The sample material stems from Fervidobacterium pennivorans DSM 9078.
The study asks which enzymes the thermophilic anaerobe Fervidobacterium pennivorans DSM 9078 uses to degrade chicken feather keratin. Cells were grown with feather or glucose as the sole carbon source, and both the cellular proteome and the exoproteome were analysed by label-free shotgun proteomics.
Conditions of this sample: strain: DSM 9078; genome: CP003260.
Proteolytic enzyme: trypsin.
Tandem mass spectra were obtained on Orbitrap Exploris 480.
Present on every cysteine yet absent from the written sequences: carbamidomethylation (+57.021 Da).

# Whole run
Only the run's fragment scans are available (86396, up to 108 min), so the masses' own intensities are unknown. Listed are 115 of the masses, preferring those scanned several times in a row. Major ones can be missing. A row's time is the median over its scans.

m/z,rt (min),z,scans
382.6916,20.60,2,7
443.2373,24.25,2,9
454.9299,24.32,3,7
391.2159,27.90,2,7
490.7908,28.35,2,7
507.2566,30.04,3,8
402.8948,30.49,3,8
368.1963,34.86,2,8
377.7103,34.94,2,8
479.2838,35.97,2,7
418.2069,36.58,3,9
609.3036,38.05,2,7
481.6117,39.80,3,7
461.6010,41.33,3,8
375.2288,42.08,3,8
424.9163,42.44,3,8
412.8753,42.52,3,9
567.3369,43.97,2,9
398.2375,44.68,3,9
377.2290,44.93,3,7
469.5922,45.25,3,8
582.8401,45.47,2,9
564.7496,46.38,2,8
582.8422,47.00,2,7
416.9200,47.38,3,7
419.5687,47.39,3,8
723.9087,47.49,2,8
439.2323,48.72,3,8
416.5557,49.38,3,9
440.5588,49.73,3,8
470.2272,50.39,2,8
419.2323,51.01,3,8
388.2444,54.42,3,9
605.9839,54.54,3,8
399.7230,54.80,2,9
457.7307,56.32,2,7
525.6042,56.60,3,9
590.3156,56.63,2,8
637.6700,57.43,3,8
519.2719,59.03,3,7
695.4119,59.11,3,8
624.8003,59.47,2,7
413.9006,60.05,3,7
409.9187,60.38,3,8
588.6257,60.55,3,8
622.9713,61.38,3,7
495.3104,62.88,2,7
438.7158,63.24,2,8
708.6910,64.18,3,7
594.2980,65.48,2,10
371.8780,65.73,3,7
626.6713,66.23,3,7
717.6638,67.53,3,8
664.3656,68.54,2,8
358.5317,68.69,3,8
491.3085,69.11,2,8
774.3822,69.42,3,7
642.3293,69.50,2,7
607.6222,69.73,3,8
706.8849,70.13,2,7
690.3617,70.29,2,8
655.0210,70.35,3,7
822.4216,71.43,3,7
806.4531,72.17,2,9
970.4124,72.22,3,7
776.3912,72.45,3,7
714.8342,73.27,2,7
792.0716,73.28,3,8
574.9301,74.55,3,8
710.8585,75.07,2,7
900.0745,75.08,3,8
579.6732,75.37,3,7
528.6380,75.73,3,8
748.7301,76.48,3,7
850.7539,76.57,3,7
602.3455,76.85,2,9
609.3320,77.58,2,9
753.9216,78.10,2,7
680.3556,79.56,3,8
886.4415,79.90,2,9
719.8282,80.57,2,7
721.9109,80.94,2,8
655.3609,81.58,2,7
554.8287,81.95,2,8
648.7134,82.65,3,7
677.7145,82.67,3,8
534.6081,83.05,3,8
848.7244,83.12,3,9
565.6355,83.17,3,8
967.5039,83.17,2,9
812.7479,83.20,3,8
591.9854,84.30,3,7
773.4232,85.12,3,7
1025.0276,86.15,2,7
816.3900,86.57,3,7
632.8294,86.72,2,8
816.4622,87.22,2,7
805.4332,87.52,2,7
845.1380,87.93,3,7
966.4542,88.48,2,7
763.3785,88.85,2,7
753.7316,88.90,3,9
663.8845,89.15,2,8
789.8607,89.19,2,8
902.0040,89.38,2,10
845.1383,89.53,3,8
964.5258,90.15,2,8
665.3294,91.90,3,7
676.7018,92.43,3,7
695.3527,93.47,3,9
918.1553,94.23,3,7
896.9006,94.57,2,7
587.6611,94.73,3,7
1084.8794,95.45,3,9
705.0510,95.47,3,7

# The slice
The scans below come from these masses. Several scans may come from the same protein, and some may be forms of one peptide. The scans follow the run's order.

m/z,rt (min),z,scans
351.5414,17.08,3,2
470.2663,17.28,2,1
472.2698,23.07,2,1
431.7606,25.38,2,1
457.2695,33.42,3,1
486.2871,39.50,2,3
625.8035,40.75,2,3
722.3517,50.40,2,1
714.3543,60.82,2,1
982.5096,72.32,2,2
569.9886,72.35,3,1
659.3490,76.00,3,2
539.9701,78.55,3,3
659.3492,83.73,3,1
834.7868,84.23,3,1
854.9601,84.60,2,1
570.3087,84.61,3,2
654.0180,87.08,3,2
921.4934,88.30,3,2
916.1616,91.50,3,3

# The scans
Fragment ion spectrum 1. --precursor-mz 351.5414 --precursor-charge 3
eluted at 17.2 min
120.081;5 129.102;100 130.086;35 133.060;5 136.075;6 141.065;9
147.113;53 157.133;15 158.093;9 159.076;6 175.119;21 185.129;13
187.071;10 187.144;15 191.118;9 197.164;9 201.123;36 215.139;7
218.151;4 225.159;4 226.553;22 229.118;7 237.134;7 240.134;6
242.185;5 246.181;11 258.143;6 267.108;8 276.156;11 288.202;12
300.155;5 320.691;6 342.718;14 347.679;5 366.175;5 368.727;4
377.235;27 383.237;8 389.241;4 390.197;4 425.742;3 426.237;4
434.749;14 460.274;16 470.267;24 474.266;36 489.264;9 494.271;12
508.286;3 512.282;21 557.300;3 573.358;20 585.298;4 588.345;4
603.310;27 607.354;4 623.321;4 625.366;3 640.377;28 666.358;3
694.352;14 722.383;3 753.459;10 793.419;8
Proposed sequence: IADLKEHVK
Certainty: 0.99
Source protein: Iron-sulfur cluster carrier protein (Ferpe_0461, H9UAQ7)
Fragment matches: y1 (147.113) | y2 (246.181) | y3 (383.237) | y4 (512.282) | y5 (640.377) | y5^2 (320.691) | y6 (753.459) | y6^2 (377.235) | y7^2 (434.749) | y8^2 (470.267) | b2 (185.129) | b3 (300.155) | y1-H2O (129.102) | y1-NH3 (130.086) | y4-H2O (494.271) | y7-H2O^2 (425.742) | y7-NH3^2 (426.237) | a2 (157.133) | EHV internal (366.175) | LKEH internal (508.286)

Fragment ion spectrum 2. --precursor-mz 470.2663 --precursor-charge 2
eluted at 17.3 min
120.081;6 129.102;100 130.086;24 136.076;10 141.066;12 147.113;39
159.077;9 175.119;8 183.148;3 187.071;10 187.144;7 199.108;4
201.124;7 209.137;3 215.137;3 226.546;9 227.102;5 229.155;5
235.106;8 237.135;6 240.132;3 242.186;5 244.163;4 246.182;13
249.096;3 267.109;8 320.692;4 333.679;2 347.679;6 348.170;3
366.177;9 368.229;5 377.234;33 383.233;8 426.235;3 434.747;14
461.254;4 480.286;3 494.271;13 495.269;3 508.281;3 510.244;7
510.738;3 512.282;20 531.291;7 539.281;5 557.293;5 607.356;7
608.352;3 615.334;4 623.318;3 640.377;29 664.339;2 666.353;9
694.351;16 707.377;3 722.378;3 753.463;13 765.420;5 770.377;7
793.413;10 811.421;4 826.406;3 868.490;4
Against scan 1, the neutral mass is about 113.08 Da lighter. The peaks in common include scan 1's y1, y2, y4, y5, y5^2, y6, y6^2 and y7^2. Moved by the same mass: that scan's b3 to 187.071 (b2 here).
Proposed sequence: ADLKEHVK
Certainty: 0.99
Source protein: Iron-sulfur cluster carrier protein (Ferpe_0461, H9UAQ7)
Fragment matches: y1 (147.113) | y2 (246.182) | y4 (512.282) | y5 (640.377) | y5^2 (320.692) | y6 (753.463) | y6^2 (377.234) | y7 (868.490) | y7^2 (434.747) | b2 (187.071) | b5 (557.293) | b6 (694.351) | b6^2 (347.679) | b7 (793.413) | y1-H2O (129.102) | y1-NH3 (130.086) | y2-NH3 (229.155) | y4-H2O (494.271) | y6-H2O^2 (368.229) | y7-NH3^2 (426.235) | b5-H2O (539.281) | a2 (159.077) | a6 (666.353) | a7 (765.420) | HV-CO internal (209.137) | HV internal (237.135) | LK internal (242.186) | EH internal (267.109) | EHV internal (366.177)

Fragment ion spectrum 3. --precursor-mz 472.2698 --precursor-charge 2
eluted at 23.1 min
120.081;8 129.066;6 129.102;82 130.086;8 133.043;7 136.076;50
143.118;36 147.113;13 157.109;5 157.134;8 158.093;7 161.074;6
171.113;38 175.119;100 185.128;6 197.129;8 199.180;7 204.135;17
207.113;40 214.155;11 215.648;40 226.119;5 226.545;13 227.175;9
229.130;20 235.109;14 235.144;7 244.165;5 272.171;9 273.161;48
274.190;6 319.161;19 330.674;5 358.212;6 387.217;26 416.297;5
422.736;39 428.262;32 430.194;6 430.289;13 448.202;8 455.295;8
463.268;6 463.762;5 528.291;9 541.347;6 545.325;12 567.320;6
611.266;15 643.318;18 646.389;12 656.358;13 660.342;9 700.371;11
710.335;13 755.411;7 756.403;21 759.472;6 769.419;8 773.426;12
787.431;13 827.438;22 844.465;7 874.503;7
Proposed sequence: VALDDVRR
Certainty: 0.99
Source protein: Iron-sulfur cluster carrier protein (Ferpe_0461, H9UAQ7)
Fragment matches: y1 (175.119) | y3 (430.289) | y4^2 (273.161) | y5 (660.342) | y5^2 (330.674) | y6 (773.426) | y6^2 (387.217) | y7 (844.465) | y7^2 (422.736) | b2 (171.113) | b7 (769.419) | y1-H2O (157.109) | y1-NH3 (158.093) | y4-NH3 (528.291) | y5-NH3 (643.318) | y6-H2O (755.411) | y6-NH3 (756.403) | y7-NH3 (827.438) | a2 (143.118) | parent-H2O^2 (463.268) | AL-CO internal (157.134) | AL internal (185.128)

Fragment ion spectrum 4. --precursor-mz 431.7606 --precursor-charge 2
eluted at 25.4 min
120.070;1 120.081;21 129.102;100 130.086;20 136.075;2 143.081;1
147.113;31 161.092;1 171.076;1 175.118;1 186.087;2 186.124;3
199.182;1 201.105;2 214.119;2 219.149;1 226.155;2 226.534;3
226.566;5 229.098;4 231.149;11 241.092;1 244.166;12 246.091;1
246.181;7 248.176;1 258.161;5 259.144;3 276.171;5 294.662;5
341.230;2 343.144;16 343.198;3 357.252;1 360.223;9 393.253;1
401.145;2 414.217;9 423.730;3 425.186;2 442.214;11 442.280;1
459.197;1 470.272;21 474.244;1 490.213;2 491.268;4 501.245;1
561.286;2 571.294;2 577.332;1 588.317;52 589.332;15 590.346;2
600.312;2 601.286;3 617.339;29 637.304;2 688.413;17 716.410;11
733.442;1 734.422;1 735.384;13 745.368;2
Proposed sequence: not identified

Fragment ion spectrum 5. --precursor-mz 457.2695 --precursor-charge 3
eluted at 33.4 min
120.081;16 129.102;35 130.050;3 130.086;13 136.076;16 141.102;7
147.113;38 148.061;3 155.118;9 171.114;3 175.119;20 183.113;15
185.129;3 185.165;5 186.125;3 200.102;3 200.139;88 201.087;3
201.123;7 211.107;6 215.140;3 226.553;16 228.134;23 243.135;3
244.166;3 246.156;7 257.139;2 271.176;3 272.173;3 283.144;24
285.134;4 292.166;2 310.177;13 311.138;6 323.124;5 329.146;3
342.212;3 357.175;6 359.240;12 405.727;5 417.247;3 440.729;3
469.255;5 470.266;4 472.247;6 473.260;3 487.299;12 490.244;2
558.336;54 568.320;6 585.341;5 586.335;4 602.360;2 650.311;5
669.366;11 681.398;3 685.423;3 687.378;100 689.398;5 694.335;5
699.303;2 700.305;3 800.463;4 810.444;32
Proposed sequence: HFIAVLSGKGGVGK
Certainty: 0.90
Source protein: Iron-sulfur cluster carrier protein (Ferpe_0461, H9UAQ7)
Fragment matches: y1 (147.113) | y5 (417.247) | y7 (602.360) | y8 (689.398) | b2 (285.134) | b4 (469.255) | b5 (568.320) | b6 (681.398) | y1-H2O (129.102) | y1-NH3 (130.086) | y2-H2O (186.125) | y4-H2O (342.212) | y7-NH3 (585.341) | a2 (257.139) | imm(F) (120.081)
Further peaks fit a co-eluting peptide: NLEAQLAR/2 at m/z 457.76, with y1 (175.119) | b2 (228.134) | y2 (246.156) | b3 (357.175) | y3 (359.240) | y4 (487.299) | y5 (558.336) | y6 (687.378) | y7 (800.463)

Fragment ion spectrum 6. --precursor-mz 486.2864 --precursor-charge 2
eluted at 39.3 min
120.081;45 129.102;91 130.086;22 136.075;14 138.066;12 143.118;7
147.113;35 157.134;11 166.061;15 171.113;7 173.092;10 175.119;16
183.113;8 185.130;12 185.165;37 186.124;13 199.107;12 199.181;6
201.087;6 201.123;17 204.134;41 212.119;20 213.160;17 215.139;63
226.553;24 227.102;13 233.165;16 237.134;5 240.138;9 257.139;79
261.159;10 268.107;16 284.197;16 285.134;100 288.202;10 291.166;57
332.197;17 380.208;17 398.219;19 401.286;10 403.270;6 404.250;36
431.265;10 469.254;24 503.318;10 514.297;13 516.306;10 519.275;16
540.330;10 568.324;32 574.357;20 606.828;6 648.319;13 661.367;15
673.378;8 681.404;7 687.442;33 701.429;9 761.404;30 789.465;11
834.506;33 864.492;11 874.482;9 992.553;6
Compared with scan 5, this peptide measures about 398.23 Da lighter. Recurring here: scan 5's b2, b4, b5, b6 and y1. Moved by the same mass: that scan's y7 to 204.134 (y2 here), y8 to 291.166 (y3 here).
Proposed sequence: HFIAVLSGK
Certainty: 0.99
Source protein: Iron-sulfur cluster carrier protein (Ferpe_0461, H9UAQ7)
Fragment matches: y1 (147.113) | y2 (204.134) | y3 (291.166) | y4 (404.250) | y5 (503.318) | y6 (574.357) | y7 (687.442) | y8 (834.506) | b2 (285.134) | b3 (398.219) | b4 (469.254) | b5 (568.324) | b6 (681.404) | y1-H2O (129.102) | y1-NH3 (130.086) | y2-H2O (186.124) | b3-H2O (380.208) | a2 (257.139) | a5 (540.330) | AV-CO internal (143.118) | IA-CO internal (157.134) | AV internal (171.113) | LS-H2O internal (183.113) | IA internal (185.130) | VL-CO internal (185.165) | LS internal (201.123) | VL internal (213.160) | FI-CO internal (233.165) | FI internal (261.159) | IAV internal (284.197) | FIA internal (332.197) | FIAV internal (431.265) | imm(F) (120.081)

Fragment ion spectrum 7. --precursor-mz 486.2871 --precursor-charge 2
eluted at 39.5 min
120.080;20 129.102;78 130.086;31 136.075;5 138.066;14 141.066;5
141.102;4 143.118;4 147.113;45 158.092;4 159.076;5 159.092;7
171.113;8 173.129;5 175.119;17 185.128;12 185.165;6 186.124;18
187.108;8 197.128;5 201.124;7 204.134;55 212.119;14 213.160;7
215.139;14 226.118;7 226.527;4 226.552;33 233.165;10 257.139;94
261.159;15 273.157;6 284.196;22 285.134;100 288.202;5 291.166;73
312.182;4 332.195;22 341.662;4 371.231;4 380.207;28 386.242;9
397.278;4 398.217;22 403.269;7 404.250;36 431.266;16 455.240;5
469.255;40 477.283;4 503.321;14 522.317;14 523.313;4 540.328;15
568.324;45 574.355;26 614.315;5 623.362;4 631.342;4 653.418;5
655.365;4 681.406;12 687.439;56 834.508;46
Same precursor as scan 6 and at about the same time. Recurring here: that scan's y1, y2, y3, y4, y5, y6, y7 and y8.
Proposed sequence: HFIAVLSGK
Certainty: 0.99
Source protein: Iron-sulfur cluster carrier protein (Ferpe_0461, H9UAQ7)
Fragment matches: y1 (147.113) | y2 (204.134) | y3 (291.166) | y4 (404.250) | y5 (503.321) | y6 (574.355) | y7 (687.439) | y8 (834.508) | b2 (285.134) | b3 (398.217) | b4 (469.255) | b5 (568.324) | b6 (681.406) | y1-H2O (129.102) | y1-NH3 (130.086) | y2-H2O (186.124) | y2-NH3 (187.108) | y3-H2O (273.157) | y4-H2O (386.242) | b3-H2O (380.207) | a2 (257.139) | a5 (540.328) | parent-H2O^2 (477.283) | AV-CO internal (143.118) | AV internal (171.113) | LS-CO internal (173.129) | IA internal (185.128) | VL-CO internal (185.165) | LS internal (201.124) | VL internal (213.160) | FI-CO internal (233.165) | FI internal (261.159) | IAV internal (284.196) | FIA internal (332.195) | AVLS internal (371.231) | IAVL internal (397.278) | FIAV internal (431.266) | imm(F) (120.080)

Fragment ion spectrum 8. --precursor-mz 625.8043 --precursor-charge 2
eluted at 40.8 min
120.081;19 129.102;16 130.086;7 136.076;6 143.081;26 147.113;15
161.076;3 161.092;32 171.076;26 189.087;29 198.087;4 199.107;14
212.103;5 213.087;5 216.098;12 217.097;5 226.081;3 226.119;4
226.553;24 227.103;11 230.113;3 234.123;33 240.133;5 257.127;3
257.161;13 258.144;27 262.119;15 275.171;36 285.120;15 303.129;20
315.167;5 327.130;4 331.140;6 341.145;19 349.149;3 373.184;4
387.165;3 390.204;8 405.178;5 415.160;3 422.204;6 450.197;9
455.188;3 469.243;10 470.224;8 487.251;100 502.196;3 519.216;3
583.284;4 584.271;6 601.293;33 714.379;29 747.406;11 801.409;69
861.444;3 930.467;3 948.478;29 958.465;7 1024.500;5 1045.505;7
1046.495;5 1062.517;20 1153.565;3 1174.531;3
Proposed sequence: STNFSLNPDQK
Certainty: 0.99
Source protein: Iron-sulfur cluster carrier protein (Ferpe_0461, H9UAQ7)
Fragment matches: y1 (147.113) | y2 (275.171) | y4 (487.251) | y5 (601.293) | y6 (714.379) | y7 (801.409) | y8 (948.478) | y9 (1062.517) | b2 (189.087) | b3 (303.129) | b4 (450.197) | y1-H2O (129.102) | y1-NH3 (130.086) | y2-H2O (257.161) | y2-NH3 (258.144) | y4-H2O (469.243) | y4-NH3 (470.224) | y5-H2O (583.284) | y5-NH3 (584.271) | y8-H2O (930.467) | b2-H2O (171.076) | b3-H2O (285.120) | b5-H2O (519.216) | a2 (161.092) | a4 (422.204) | TN-H2O internal (198.087) | NP internal (212.103) | PD internal (213.087) | TN internal (216.098) | NF-CO internal (234.123) | NF internal (262.119) | SLN internal (315.167) | NPD internal (327.130) | NFS-H2O internal (331.140) | PDQ internal (341.145) | NFS internal (349.149) | NPDQ internal (455.188) | imm(F) (120.081)

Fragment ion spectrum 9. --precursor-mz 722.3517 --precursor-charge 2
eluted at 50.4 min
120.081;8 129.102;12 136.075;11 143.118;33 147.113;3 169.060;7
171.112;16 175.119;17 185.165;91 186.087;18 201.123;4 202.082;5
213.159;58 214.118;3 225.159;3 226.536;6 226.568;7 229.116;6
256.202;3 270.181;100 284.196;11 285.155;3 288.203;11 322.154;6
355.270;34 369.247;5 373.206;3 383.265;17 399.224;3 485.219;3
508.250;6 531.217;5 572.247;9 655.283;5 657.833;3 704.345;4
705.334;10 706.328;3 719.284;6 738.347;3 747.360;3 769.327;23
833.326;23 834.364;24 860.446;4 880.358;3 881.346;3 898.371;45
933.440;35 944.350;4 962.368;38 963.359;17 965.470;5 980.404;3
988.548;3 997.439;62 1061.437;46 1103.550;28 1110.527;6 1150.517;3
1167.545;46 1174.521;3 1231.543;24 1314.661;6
Proposed sequence: VLGIVENM(+15.99)SYM(+15.99)R
Certainty: 0.99
Source protein: Iron-sulfur cluster carrier protein (Ferpe_0461, H9UAQ7)
Fragment matches: y1 (175.119) | y2 (322.154) | y3 (485.219) | y4 (572.247) | y5 (719.284) | y6 (833.326) | y7 (962.368) | y8 (1061.437) | y8^2 (531.217) | y9 (1174.521) | y10 (1231.543) | b2 (213.159) | b3 (270.181) | b4 (383.265) | y4-CH4SO (508.250) | y5-CH4SO (655.283) | y6-CH4SO (769.327) | y7-CH4SO (898.371) | y7-H2O (944.350) | y8-CH4SO (997.439) | y9-CH4SO (1110.527) | y10-CH4SO (1167.545) | a2 (185.165) | a4 (355.270) | LG-CO internal (143.118) | LG internal (171.112) | VE-CO internal (201.123) | VE internal (229.116) | LGI internal (284.196) | GIVE internal (399.224) | imm(Y) (136.075)

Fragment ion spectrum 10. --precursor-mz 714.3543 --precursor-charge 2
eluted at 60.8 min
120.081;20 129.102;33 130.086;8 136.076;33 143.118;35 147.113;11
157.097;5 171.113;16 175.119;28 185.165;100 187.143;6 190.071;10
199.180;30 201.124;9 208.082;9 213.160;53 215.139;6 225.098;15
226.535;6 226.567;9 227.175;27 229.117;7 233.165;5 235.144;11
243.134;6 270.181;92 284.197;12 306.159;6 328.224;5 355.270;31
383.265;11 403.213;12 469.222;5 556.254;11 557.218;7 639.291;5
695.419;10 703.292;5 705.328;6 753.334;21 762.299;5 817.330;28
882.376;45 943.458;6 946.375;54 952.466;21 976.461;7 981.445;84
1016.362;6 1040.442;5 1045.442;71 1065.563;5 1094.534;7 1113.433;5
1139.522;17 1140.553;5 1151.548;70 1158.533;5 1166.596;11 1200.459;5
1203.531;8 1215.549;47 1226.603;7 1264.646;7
Compared with scan 9, the neutral mass is about 15.99 Da lighter. Shared peaks include scan 9's b2, b3, b4 and y1. Moved by the same mass: scan 9's y2 to 306.159, y3 to 469.222, y4 to 556.254, y5 to 703.292, y6 to 817.330.
Proposed sequence: VLGIVENM(+15.99)SYMR
Certainty: 0.99
Source protein: Iron-sulfur cluster carrier protein (Ferpe_0461, H9UAQ7)
Fragment matches: y1 (175.119) | y2 (306.159) | y3 (469.222) | y4 (556.254) | y5 (703.292) | y6 (817.330) | y7 (946.375) | y8 (1045.442) | y9 (1158.533) | y10 (1215.549) | b2 (213.160) | b3 (270.181) | b4 (383.265) | y5-CH4SO (639.291) | y6-CH4SO (753.334) | y7-CH4SO (882.376) | y8-CH4SO (981.445) | y9-CH4SO (1094.534) | y10-CH4SO (1151.548) | a2 (185.165) | a4 (355.270) | LG-CO internal (143.118) | LG internal (171.113) | VE-CO internal (201.124) | VE internal (229.117) | LGI internal (284.197) | imm(Y) (136.076)

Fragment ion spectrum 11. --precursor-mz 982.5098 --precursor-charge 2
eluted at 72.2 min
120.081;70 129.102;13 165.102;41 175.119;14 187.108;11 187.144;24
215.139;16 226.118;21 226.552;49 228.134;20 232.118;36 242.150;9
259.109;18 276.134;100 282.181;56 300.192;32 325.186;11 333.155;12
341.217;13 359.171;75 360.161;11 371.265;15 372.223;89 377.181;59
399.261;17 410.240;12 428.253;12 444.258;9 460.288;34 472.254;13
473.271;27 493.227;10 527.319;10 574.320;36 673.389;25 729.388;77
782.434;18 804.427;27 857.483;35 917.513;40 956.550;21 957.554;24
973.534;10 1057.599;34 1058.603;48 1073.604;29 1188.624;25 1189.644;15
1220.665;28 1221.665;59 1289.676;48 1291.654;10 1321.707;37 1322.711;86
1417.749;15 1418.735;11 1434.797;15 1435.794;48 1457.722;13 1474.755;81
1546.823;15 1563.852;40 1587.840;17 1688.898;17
Proposed sequence: FQTIGQTDGVLMVTTPQK
Certainty: 0.99
Source protein: Iron-sulfur cluster carrier protein (Ferpe_0461, H9UAQ7)
Fragment matches: y3 (372.223) | y4 (473.271) | y5 (574.320) | y6 (673.389) | y7 (804.427) | y8 (917.513) | y10 (1073.604) | y11 (1188.624) | y12 (1289.676) | y14 (1474.755) | y15 (1587.840) | y16 (1688.898) | b2 (276.134) | b3 (377.181) | y1-H2O (129.102) | y14-NH3 (1457.722) | b2-NH3 (259.109) | b3-H2O (359.171) | b4-H2O (472.254) | TI-CO internal (187.144) | TI internal (215.139) | PQ internal (226.118) | imm(F) (120.081)

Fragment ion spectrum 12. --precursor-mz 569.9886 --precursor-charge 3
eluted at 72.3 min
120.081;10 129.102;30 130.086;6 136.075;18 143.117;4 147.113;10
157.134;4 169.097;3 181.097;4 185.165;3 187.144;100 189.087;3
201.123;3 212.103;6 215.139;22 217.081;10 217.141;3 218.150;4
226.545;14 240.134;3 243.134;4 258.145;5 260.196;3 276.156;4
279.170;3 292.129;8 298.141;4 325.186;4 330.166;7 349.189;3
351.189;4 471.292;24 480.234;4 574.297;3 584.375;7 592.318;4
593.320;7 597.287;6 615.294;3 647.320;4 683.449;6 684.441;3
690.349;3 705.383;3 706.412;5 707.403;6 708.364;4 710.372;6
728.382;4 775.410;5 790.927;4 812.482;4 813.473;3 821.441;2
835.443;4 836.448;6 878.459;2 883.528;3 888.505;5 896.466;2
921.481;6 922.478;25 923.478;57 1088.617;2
Proposed sequence: EDEKIIPAEVLPNLK
Certainty: 0.99
Source protein: Iron-sulfur cluster carrier protein (Ferpe_0461, H9UAQ7)
Fragment matches: y1 (147.113) | y2 (260.196) | y4 (471.292) | y5 (584.375) | y6 (683.449) | y7 (812.482) | y8 (883.528) | b5 (615.294) | b6 (728.382) | b8 (896.466) | y1-H2O (129.102) | y1-NH3 (130.086) | b5-H2O (597.287) | b6-H2O (710.372) | b8-H2O (878.459) | a2 (217.081)

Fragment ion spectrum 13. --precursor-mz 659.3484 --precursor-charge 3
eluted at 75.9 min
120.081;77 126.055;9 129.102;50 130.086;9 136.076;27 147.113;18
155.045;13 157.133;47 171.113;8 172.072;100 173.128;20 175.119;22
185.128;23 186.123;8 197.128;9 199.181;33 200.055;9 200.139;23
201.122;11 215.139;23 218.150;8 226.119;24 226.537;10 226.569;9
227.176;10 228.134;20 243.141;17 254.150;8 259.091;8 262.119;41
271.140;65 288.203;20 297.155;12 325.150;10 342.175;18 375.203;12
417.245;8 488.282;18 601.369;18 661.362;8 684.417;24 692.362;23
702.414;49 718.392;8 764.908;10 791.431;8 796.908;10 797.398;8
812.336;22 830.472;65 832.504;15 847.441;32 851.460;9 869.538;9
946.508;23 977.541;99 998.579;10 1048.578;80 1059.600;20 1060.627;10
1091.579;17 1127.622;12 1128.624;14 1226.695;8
Proposed sequence: ALSISMM(+15.99)VEEGKPIIWR
Certainty: 0.45
Other possibilities: ALSISM(+15.99)MVEEGKPIIWR, probability 0.45
Same sequence; the site is what is uncertain.
Source protein: Iron-sulfur cluster carrier protein (Ferpe_0461, H9UAQ7)
Fragment matches for the leading candidate: y1 (175.119) | y5 (684.417) | y7 (869.538) | y8 (998.579) | y9 (1127.622) | y10 (1226.695) | b2 (185.128) | b3-H2O (254.150) | a2 (157.133) | y9 M+1 (1128.624)
Further peaks fit a co-eluting peptide: GNVAFQTLAELR/2 at m/z 659.86, with b2 (172.072) | b3 (271.140) | y2 (288.203) | b4 (342.175) | y3 (417.245) | y4 (488.282) | y5 (601.369) | y6 (702.414) | y7 (830.472) | y8 (977.541) | y9 (1048.578)

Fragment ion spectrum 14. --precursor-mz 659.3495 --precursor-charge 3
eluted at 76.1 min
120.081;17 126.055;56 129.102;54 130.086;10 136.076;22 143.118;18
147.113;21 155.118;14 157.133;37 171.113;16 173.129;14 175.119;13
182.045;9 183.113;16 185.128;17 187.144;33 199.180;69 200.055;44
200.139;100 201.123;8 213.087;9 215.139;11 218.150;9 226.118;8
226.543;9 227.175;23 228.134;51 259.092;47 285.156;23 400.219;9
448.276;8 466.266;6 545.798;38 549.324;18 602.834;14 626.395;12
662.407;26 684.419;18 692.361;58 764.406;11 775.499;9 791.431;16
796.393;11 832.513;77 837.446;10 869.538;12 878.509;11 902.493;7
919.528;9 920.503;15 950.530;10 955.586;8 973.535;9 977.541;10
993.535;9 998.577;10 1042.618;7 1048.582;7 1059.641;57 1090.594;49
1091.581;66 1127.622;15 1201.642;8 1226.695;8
Proposed sequence: ALSISMM(+15.99)VEEGKPIIWR
Certainty: 0.50
Other possibilities: ALSISM(+15.99)MVEEGKPIIWR, probability 0.40
Same sequence; the site is what is uncertain.
Source protein: Iron-sulfur cluster carrier protein (Ferpe_0461, H9UAQ7)
Fragment matches for the leading candidate: y1 (175.119) | y5 (684.419) | y7 (869.538) | y8 (998.577) | y9 (1127.622) | y10 (1226.695) | b2 (185.128) | a2 (157.133)

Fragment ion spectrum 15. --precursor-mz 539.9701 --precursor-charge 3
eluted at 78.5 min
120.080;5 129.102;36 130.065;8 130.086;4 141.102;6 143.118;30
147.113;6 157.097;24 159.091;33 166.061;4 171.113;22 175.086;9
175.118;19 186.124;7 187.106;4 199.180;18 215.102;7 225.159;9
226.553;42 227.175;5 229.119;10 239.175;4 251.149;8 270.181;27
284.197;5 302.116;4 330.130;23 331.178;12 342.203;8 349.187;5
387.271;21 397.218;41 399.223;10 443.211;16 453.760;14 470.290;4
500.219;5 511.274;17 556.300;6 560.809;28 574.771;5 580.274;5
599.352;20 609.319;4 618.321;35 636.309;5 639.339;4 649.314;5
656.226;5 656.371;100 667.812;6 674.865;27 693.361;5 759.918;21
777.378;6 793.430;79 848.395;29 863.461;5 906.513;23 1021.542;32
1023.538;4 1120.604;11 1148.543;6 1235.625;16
Proposed sequence: VGLLDVDIHGPDIVR
Certainty: 0.99
Source protein: Iron-sulfur cluster carrier protein (Ferpe_0461, H9UAQ7)
Fragment matches: y1 (175.118) | y3 (387.271) | y5 (599.352) | y6 (656.371) | y7 (793.430) | y7^2 (397.218) | y8 (906.513) | y8^2 (453.760) | y9 (1021.542) | y9^2 (511.274) | y10 (1120.604) | y10^2 (560.809) | y11 (1235.625) | y11^2 (618.321) | y12^2 (674.865) | y14^2 (759.918) | b2 (157.097) | b3 (270.181) | y6-NH3 (639.339) | y11-H2O^2 (609.319) | a2 (129.102) | GL-CO internal (143.118) | GL internal (171.113) | DV-CO internal (187.106) | LL-CO internal (199.180) | DV internal (215.102) | LL internal (227.175) | LD internal (229.119) | IH internal (251.149) | GLL internal (284.197) | DVD internal (330.130) | LLD internal (342.203) | GLLD internal (399.223) | LDVD internal (443.211)

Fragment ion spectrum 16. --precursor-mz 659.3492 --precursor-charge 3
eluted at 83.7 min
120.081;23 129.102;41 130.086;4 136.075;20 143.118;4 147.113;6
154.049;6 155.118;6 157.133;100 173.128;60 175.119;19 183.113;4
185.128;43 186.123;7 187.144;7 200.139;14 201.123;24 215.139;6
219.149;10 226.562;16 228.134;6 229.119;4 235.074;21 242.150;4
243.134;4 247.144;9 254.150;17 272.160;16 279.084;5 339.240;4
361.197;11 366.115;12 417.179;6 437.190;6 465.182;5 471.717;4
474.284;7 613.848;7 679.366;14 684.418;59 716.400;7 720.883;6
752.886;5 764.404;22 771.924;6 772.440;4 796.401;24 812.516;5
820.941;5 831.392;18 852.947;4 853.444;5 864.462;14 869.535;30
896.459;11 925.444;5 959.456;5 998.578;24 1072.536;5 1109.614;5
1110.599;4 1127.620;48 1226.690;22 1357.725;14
Proposed sequence: ALSISM(+15.99)MVEEGKPIIWR
Certainty: 0.99
Source protein: Iron-sulfur cluster carrier protein (Ferpe_0461, H9UAQ7)
Fragment matches: y1 (175.119) | y2 (361.197) | y3 (474.284) | y5 (684.418) | y6 (812.516) | y7 (869.535) | y8 (998.578) | y9 (1127.620) | y10 (1226.690) | y10^2 (613.848) | y11 (1357.725) | y11^2 (679.366) | y12^2 (752.886) | y13^2 (796.401) | y14^2 (852.947) | y15^2 (896.459) | b2 (185.128) | b3 (272.160) | y9-H2O (1109.614) | y9-NH3 (1110.599) | y12-CH4SO^2 (720.883) | y13-CH4SO^2 (764.404) | y14-CH4SO^2 (820.941) | y15-CH4SO^2 (864.462) | b3-H2O (254.150) | a2 (157.133) | LS-CO internal (173.128) | LS-H2O internal (183.113) | GK internal (186.123) | LS internal (201.123) | VE internal (229.119) | SM(+15.99) internal (235.074) | M(+15.99)M internal (279.084) | KPI internal (339.240) | SM(+15.99)M internal (366.115) | SM(+15.99)MV internal (465.182) | y14^2 M+1 (853.444)

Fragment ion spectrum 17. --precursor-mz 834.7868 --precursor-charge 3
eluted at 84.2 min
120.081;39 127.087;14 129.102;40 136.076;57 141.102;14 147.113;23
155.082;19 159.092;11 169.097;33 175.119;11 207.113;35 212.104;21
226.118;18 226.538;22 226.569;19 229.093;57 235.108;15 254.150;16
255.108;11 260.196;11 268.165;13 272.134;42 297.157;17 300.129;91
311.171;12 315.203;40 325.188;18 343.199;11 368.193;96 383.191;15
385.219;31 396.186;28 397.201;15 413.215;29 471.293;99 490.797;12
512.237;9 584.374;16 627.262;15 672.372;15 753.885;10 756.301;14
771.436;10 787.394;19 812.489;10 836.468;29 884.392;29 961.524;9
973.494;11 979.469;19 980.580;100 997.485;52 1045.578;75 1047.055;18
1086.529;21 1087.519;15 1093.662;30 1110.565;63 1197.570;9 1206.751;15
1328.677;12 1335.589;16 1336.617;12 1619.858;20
Against scan 12, this peptide measures about 794.39 Da heavier. Recurring here: scan 12's y1, y2, y4, y5 and y7.
Proposed sequence: GGNALPAVDEDEKIIPAEVLPNLK
Certainty: 0.99
Source protein: Iron-sulfur cluster carrier protein (Ferpe_0461, H9UAQ7)
Fragment matches: y1 (147.113) | y2 (260.196) | y4 (471.293) | y5 (584.374) | y7 (812.489) | y9 (980.580) | y9^2 (490.797) | y10 (1093.662) | y11 (1206.751) | y17^2 (961.524) | y19^2 (1045.578) | b3 (229.093) | b4 (300.129) | b5 (413.215) | b16 (1619.858) | y1-H2O (129.102) | b5-NH3 (396.186) | a4 (272.134) | a5 (385.219) | PAV internal (268.165) | LPN internal (325.188) | PAVD internal (383.191) | PAVDE internal (512.237) | PAVDED internal (627.262)

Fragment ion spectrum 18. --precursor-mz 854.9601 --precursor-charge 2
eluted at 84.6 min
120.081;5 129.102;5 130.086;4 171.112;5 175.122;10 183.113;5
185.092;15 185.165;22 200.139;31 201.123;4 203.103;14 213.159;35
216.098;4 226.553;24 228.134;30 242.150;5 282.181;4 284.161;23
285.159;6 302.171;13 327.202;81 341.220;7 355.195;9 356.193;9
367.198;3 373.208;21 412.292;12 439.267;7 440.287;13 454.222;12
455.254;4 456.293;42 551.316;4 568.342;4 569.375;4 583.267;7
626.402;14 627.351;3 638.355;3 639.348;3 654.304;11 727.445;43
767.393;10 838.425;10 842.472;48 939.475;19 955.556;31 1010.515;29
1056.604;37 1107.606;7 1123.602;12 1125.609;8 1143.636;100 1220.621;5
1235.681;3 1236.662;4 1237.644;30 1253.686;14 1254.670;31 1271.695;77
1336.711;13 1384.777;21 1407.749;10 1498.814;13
Proposed sequence: TTVAVNLATALAESGYK
Certainty: 0.99
Source protein: Iron-sulfur cluster carrier protein (Ferpe_0461, H9UAQ7)
Fragment matches: y3 (367.198) | y5 (583.267) | y6 (654.304) | y7 (767.393) | y8 (838.425) | y9 (939.475) | y10 (1010.515) | y11 (1123.602) | y12 (1237.644) | y13 (1336.711) | y14 (1407.749) | b2 (203.103) | b3 (302.171) | b4 (373.208) | y1-H2O (129.102) | y1-NH3 (130.086) | y12-NH3 (1220.621) | b2-H2O (185.092) | b3-H2O (284.161) | b4-H2O (355.195) | VNL internal (327.202)

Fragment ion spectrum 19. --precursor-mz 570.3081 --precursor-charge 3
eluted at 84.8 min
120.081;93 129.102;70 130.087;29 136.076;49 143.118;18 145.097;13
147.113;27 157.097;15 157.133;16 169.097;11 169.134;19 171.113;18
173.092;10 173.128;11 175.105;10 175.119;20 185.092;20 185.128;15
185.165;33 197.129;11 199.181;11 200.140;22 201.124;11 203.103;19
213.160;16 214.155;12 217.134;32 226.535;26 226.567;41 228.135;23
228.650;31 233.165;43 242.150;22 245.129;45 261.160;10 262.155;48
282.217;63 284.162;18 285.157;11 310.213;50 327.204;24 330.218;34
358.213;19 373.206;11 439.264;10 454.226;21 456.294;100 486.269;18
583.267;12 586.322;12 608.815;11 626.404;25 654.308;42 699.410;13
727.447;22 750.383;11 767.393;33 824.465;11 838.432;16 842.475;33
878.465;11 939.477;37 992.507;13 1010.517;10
The same neutral mass as scan 18, at another charge and at about the same time. Recurring here: scan 18's b2, b4, y5, y6, y7, y8, y9 and y10.
Proposed sequence: TTVAVNLATALAESGYK
Certainty: 0.99
Source protein: Iron-sulfur cluster carrier protein (Ferpe_0461, H9UAQ7)
Fragment matches: y1 (147.113) | y4 (454.226) | y5 (583.267) | y6 (654.308) | y7 (767.393) | y8 (838.432) | y9 (939.477) | y10 (1010.517) | b2 (203.103) | b4 (373.206) | b6 (586.322) | b7 (699.410) | y1-H2O (129.102) | y1-NH3 (130.087) | y10-H2O (992.507) | b2-H2O (185.092) | b3-H2O (284.162) | a2 (175.105) | AVN internal (285.157) | VNL internal (327.204) | imm(Y) (136.076)

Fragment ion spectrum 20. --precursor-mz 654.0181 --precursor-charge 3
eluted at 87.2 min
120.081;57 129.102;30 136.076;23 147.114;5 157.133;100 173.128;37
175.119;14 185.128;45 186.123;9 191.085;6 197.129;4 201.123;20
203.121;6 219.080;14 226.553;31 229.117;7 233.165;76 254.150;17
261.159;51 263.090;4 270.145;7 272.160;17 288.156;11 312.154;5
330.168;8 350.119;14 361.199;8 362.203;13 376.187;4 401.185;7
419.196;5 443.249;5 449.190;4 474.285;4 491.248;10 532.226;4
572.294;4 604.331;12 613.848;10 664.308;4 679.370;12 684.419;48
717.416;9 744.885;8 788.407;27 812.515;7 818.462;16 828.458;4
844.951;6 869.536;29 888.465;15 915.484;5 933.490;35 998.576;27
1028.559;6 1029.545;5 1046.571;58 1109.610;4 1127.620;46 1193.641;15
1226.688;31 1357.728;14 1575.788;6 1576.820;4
Against scan 16, this peptide measures about 15.99 Da lighter. Shared peaks include scan 16's y6, y7, y8, y9, y10, y10^2, y11 and y11^2. Moved by the same mass, divided by the ion's charge: scan 16's y12^2 to 744.885, y13^2 to 788.407, y14^2 to 844.951, y15^2 to 888.465.
Proposed sequence: ALSISMMVEEGKPIIWR
Certainty: 0.99
Source protein: Iron-sulfur cluster carrier protein (Ferpe_0461, H9UAQ7)
Fragment matches: y1 (175.119) | y2 (361.199) | y3 (474.285) | y5 (684.419) | y6 (812.515) | y7 (869.536) | y8 (998.576) | y9 (1127.620) | y10 (1226.688) | y10^2 (613.848) | y11 (1357.728) | y11^2 (679.370) | y12^2 (744.885) | y13 (1575.788) | y13^2 (788.407) | y14^2 (844.951) | y15^2 (888.465) | b2 (185.128) | b3 (272.160) | y9-H2O (1109.610) | b3-H2O (254.150) | a2 (157.133) | LS-CO internal (173.128) | GK internal (186.123) | SM-CO internal (191.085) | LS internal (201.123) | SM internal (219.080) | VE internal (229.117) | MM internal (263.090) | SIS-H2O internal (270.145) | SIS internal (288.156) | SMM internal (350.119) | SISM internal (419.196) | SMMV internal (449.190)
Further peaks fit a co-eluting peptide: IFLDTLLETNK/2 at m/z 653.87, with y1 (147.114) | b2 (261.159) | y3 (362.203) | y4 (491.248) | y5 (604.331) | y6 (717.416) | y7 (818.462) | y8 (933.490) | b9 (1046.571) | y10 (1193.641)

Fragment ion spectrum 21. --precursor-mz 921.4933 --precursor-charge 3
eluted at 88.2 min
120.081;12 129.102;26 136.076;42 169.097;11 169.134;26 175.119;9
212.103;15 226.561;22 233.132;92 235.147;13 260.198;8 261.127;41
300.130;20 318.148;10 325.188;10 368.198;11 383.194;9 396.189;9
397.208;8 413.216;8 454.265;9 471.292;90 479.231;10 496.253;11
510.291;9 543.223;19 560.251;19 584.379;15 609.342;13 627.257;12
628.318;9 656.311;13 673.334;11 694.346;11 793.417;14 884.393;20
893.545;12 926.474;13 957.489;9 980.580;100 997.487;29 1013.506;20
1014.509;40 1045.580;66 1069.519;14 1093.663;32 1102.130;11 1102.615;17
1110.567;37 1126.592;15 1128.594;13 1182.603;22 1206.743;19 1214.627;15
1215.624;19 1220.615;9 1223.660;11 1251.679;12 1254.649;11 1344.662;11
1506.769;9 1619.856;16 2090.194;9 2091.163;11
Compared with scan 17, this peptide measures about 260.12 Da heavier. The peaks in common include scan 17's y2, y4, y5, y9, y10, y11 and y19^2. Shifted by that mass: that scan's b4 to 560.251 (b6 here), b5 to 673.334 (b7 here).
Proposed sequence: M(+15.99)LGGNALPAVDEDEKIIPAEVLPNLK
Certainty: 0.90
Source protein: Iron-sulfur cluster carrier protein (Ferpe_0461, H9UAQ7)
Fragment matches: y2 (260.198) | y4 (471.292) | y5 (584.379) | y9 (980.580) | y10 (1093.663) | y11 (1206.743) | y19^2 (1045.580) | y24^2 (1251.679) | b2 (261.127) | b3 (318.148) | b6 (560.251) | b7 (673.334) | y1-H2O (129.102) | y4-NH3 (454.265) | b6-CH4SO (496.253) | b6-NH3 (543.223) | b7-NH3 (656.311) | a2 (233.132) | PA internal (169.097) | PN internal (212.103) | GGNA internal (300.130) | LPN internal (325.188) | PAVD internal (383.194) | PAEV internal (397.208) | PAEVL internal (510.291)

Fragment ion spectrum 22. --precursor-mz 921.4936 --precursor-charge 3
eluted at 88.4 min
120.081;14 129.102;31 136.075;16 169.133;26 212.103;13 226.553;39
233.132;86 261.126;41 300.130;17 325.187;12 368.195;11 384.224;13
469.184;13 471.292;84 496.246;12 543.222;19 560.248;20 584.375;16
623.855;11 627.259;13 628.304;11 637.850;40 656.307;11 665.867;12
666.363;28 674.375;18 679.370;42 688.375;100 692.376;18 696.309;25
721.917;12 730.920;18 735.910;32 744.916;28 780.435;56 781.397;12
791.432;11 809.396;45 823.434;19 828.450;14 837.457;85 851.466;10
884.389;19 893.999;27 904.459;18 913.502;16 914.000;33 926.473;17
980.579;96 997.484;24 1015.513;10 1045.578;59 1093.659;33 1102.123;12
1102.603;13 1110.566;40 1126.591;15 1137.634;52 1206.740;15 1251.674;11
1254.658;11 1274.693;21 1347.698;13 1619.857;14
The same precursor as scan 21 and at about the same time. The peaks in common include scan 21's b6, y4, y5, y9, y10, y11, y19^2 and y24^2.
Proposed sequence: M(+15.99)LGGNALPAVDEDEKIIPAEVLPNLK
Certainty: 0.90
Source protein: Iron-sulfur cluster carrier protein (Ferpe_0461, H9UAQ7)
Fragment matches: y4 (471.292) | y5 (584.375) | y9 (980.579) | y10 (1093.659) | y11 (1206.740) | y19^2 (1045.578) | y20^2 (1102.123) | y21^2 (1137.634) | y24^2 (1251.674) | b2 (261.126) | b6 (560.248) | y1-H2O (129.102) | b6-NH3 (543.222) | b7-NH3 (656.307) | a2 (233.132) | GGNA internal (300.130) | LPN internal (325.187) | PAVDED internal (627.259)

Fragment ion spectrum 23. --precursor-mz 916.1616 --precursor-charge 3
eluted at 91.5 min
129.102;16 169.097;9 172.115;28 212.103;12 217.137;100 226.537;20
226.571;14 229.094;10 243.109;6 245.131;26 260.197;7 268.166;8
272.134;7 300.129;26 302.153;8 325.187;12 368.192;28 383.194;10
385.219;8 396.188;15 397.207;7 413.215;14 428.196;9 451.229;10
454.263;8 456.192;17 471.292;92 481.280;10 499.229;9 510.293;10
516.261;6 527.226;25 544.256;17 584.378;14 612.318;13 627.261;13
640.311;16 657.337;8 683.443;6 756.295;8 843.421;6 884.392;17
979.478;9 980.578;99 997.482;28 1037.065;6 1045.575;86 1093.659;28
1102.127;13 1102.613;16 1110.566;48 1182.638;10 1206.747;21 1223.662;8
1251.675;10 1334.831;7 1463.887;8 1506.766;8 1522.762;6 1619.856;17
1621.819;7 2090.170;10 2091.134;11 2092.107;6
Against scan 21, the neutral mass is about 16.00 Da lighter. Recurring here: that scan's y2, y4, y5, y9, y10, y11, y19^2 and y24^2. Shifted by that mass: scan 21's b2 to 245.131, b3 to 302.153, b6 to 544.256, b7 to 657.337.
Proposed sequence: MLGGNALPAVDEDEKIIPAEVLPNLK
Certainty: 0.99
Source protein: Iron-sulfur cluster carrier protein (Ferpe_0461, H9UAQ7)
Fragment matches: y2 (260.197) | y4 (471.292) | y5 (584.378) | y6 (683.443) | y9 (980.578) | y10 (1093.659) | y11 (1206.747) | y12 (1334.831) | y13 (1463.887) | y19^2 (1045.575) | y20^2 (1102.127) | y24^2 (1251.675) | b2 (245.131) | b3 (302.153) | b6 (544.256) | b7 (657.337) | y1-H2O (129.102) | y4-NH3 (454.263) | y19-NH3^2 (1037.065) | b5-NH3 (456.192) | b6-NH3 (527.226) | b7-NH3 (640.311) | a2 (217.137) | a6 (516.261) | PA internal (169.097) | PN internal (212.103) | GGN internal (229.094) | GNA internal (243.109) | PAV internal (268.166) | GGNA internal (300.129) | LPN internal (325.187) | PAVD internal (383.194) | PAEV internal (397.207) | PAEVL internal (510.293) | PAVDED internal (627.261)

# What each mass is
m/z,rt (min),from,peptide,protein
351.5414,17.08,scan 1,IADLKEHVK,Iron-sulfur cluster carrier protein (H9UAQ7)
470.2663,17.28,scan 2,ADLKEHVK,Iron-sulfur cluster carrier protein (H9UAQ7)
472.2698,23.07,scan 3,VALDDVRR,Iron-sulfur cluster carrier protein (H9UAQ7)
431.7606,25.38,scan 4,not assigned,-
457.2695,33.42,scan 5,HFIAVLSGKGGVGK,Iron-sulfur cluster carrier protein (H9UAQ7)
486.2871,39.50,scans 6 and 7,HFIAVLSGK,Iron-sulfur cluster carrier protein (H9UAQ7)
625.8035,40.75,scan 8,STNFSLNPDQK,Iron-sulfur cluster carrier protein (H9UAQ7)
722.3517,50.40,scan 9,VLGIVENM(+15.99)SYM(+15.99)R,Iron-sulfur cluster carrier protein (H9UAQ7)
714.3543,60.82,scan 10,VLGIVENM(+15.99)SYMR,Iron-sulfur cluster carrier protein (H9UAQ7)
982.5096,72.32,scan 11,FQTIGQTDGVLMVTTPQK,Iron-sulfur cluster carrier protein (H9UAQ7)
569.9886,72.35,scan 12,EDEKIIPAEVLPNLK,Iron-sulfur cluster carrier protein (H9UAQ7)
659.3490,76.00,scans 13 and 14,ALSISMM(+15.99)VEEGKPIIWR (site uncertain),Iron-sulfur cluster carrier protein (H9UAQ7)
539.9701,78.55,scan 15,VGLLDVDIHGPDIVR,Iron-sulfur cluster carrier protein (H9UAQ7)
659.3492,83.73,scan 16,ALSISM(+15.99)MVEEGKPIIWR,Iron-sulfur cluster carrier protein (H9UAQ7)
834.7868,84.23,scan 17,GGNALPAVDEDEKIIPAEVLPNLK,Iron-sulfur cluster carrier protein (H9UAQ7)
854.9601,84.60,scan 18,TTVAVNLATALAESGYK,Iron-sulfur cluster carrier protein (H9UAQ7)
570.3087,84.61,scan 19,TTVAVNLATALAESGYK,Iron-sulfur cluster carrier protein (H9UAQ7)
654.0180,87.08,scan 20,ALSISMMVEEGKPIIWR,Iron-sulfur cluster carrier protein (H9UAQ7)
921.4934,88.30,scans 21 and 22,M(+15.99)LGGNALPAVDEDEKIIPAEVLPNLK,Iron-sulfur cluster carrier protein (H9UAQ7)
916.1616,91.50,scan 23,MLGGNALPAVDEDEKIIPAEVLPNLK,Iron-sulfur cluster carrier protein (H9UAQ7)

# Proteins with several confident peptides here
- Scans 1, 2, 3, 5, 6, 7, 8, 9, 10, 11, 12, 13, 14, 15, 16, 17, 18, 19, 20, 21, 22 and 23: 14 peptides of Iron-sulfur cluster carrier protein (Ferpe_0461, H9UAQ7). These scans cover residues 2-110, 149-174 and 186-197 of its 268 residues.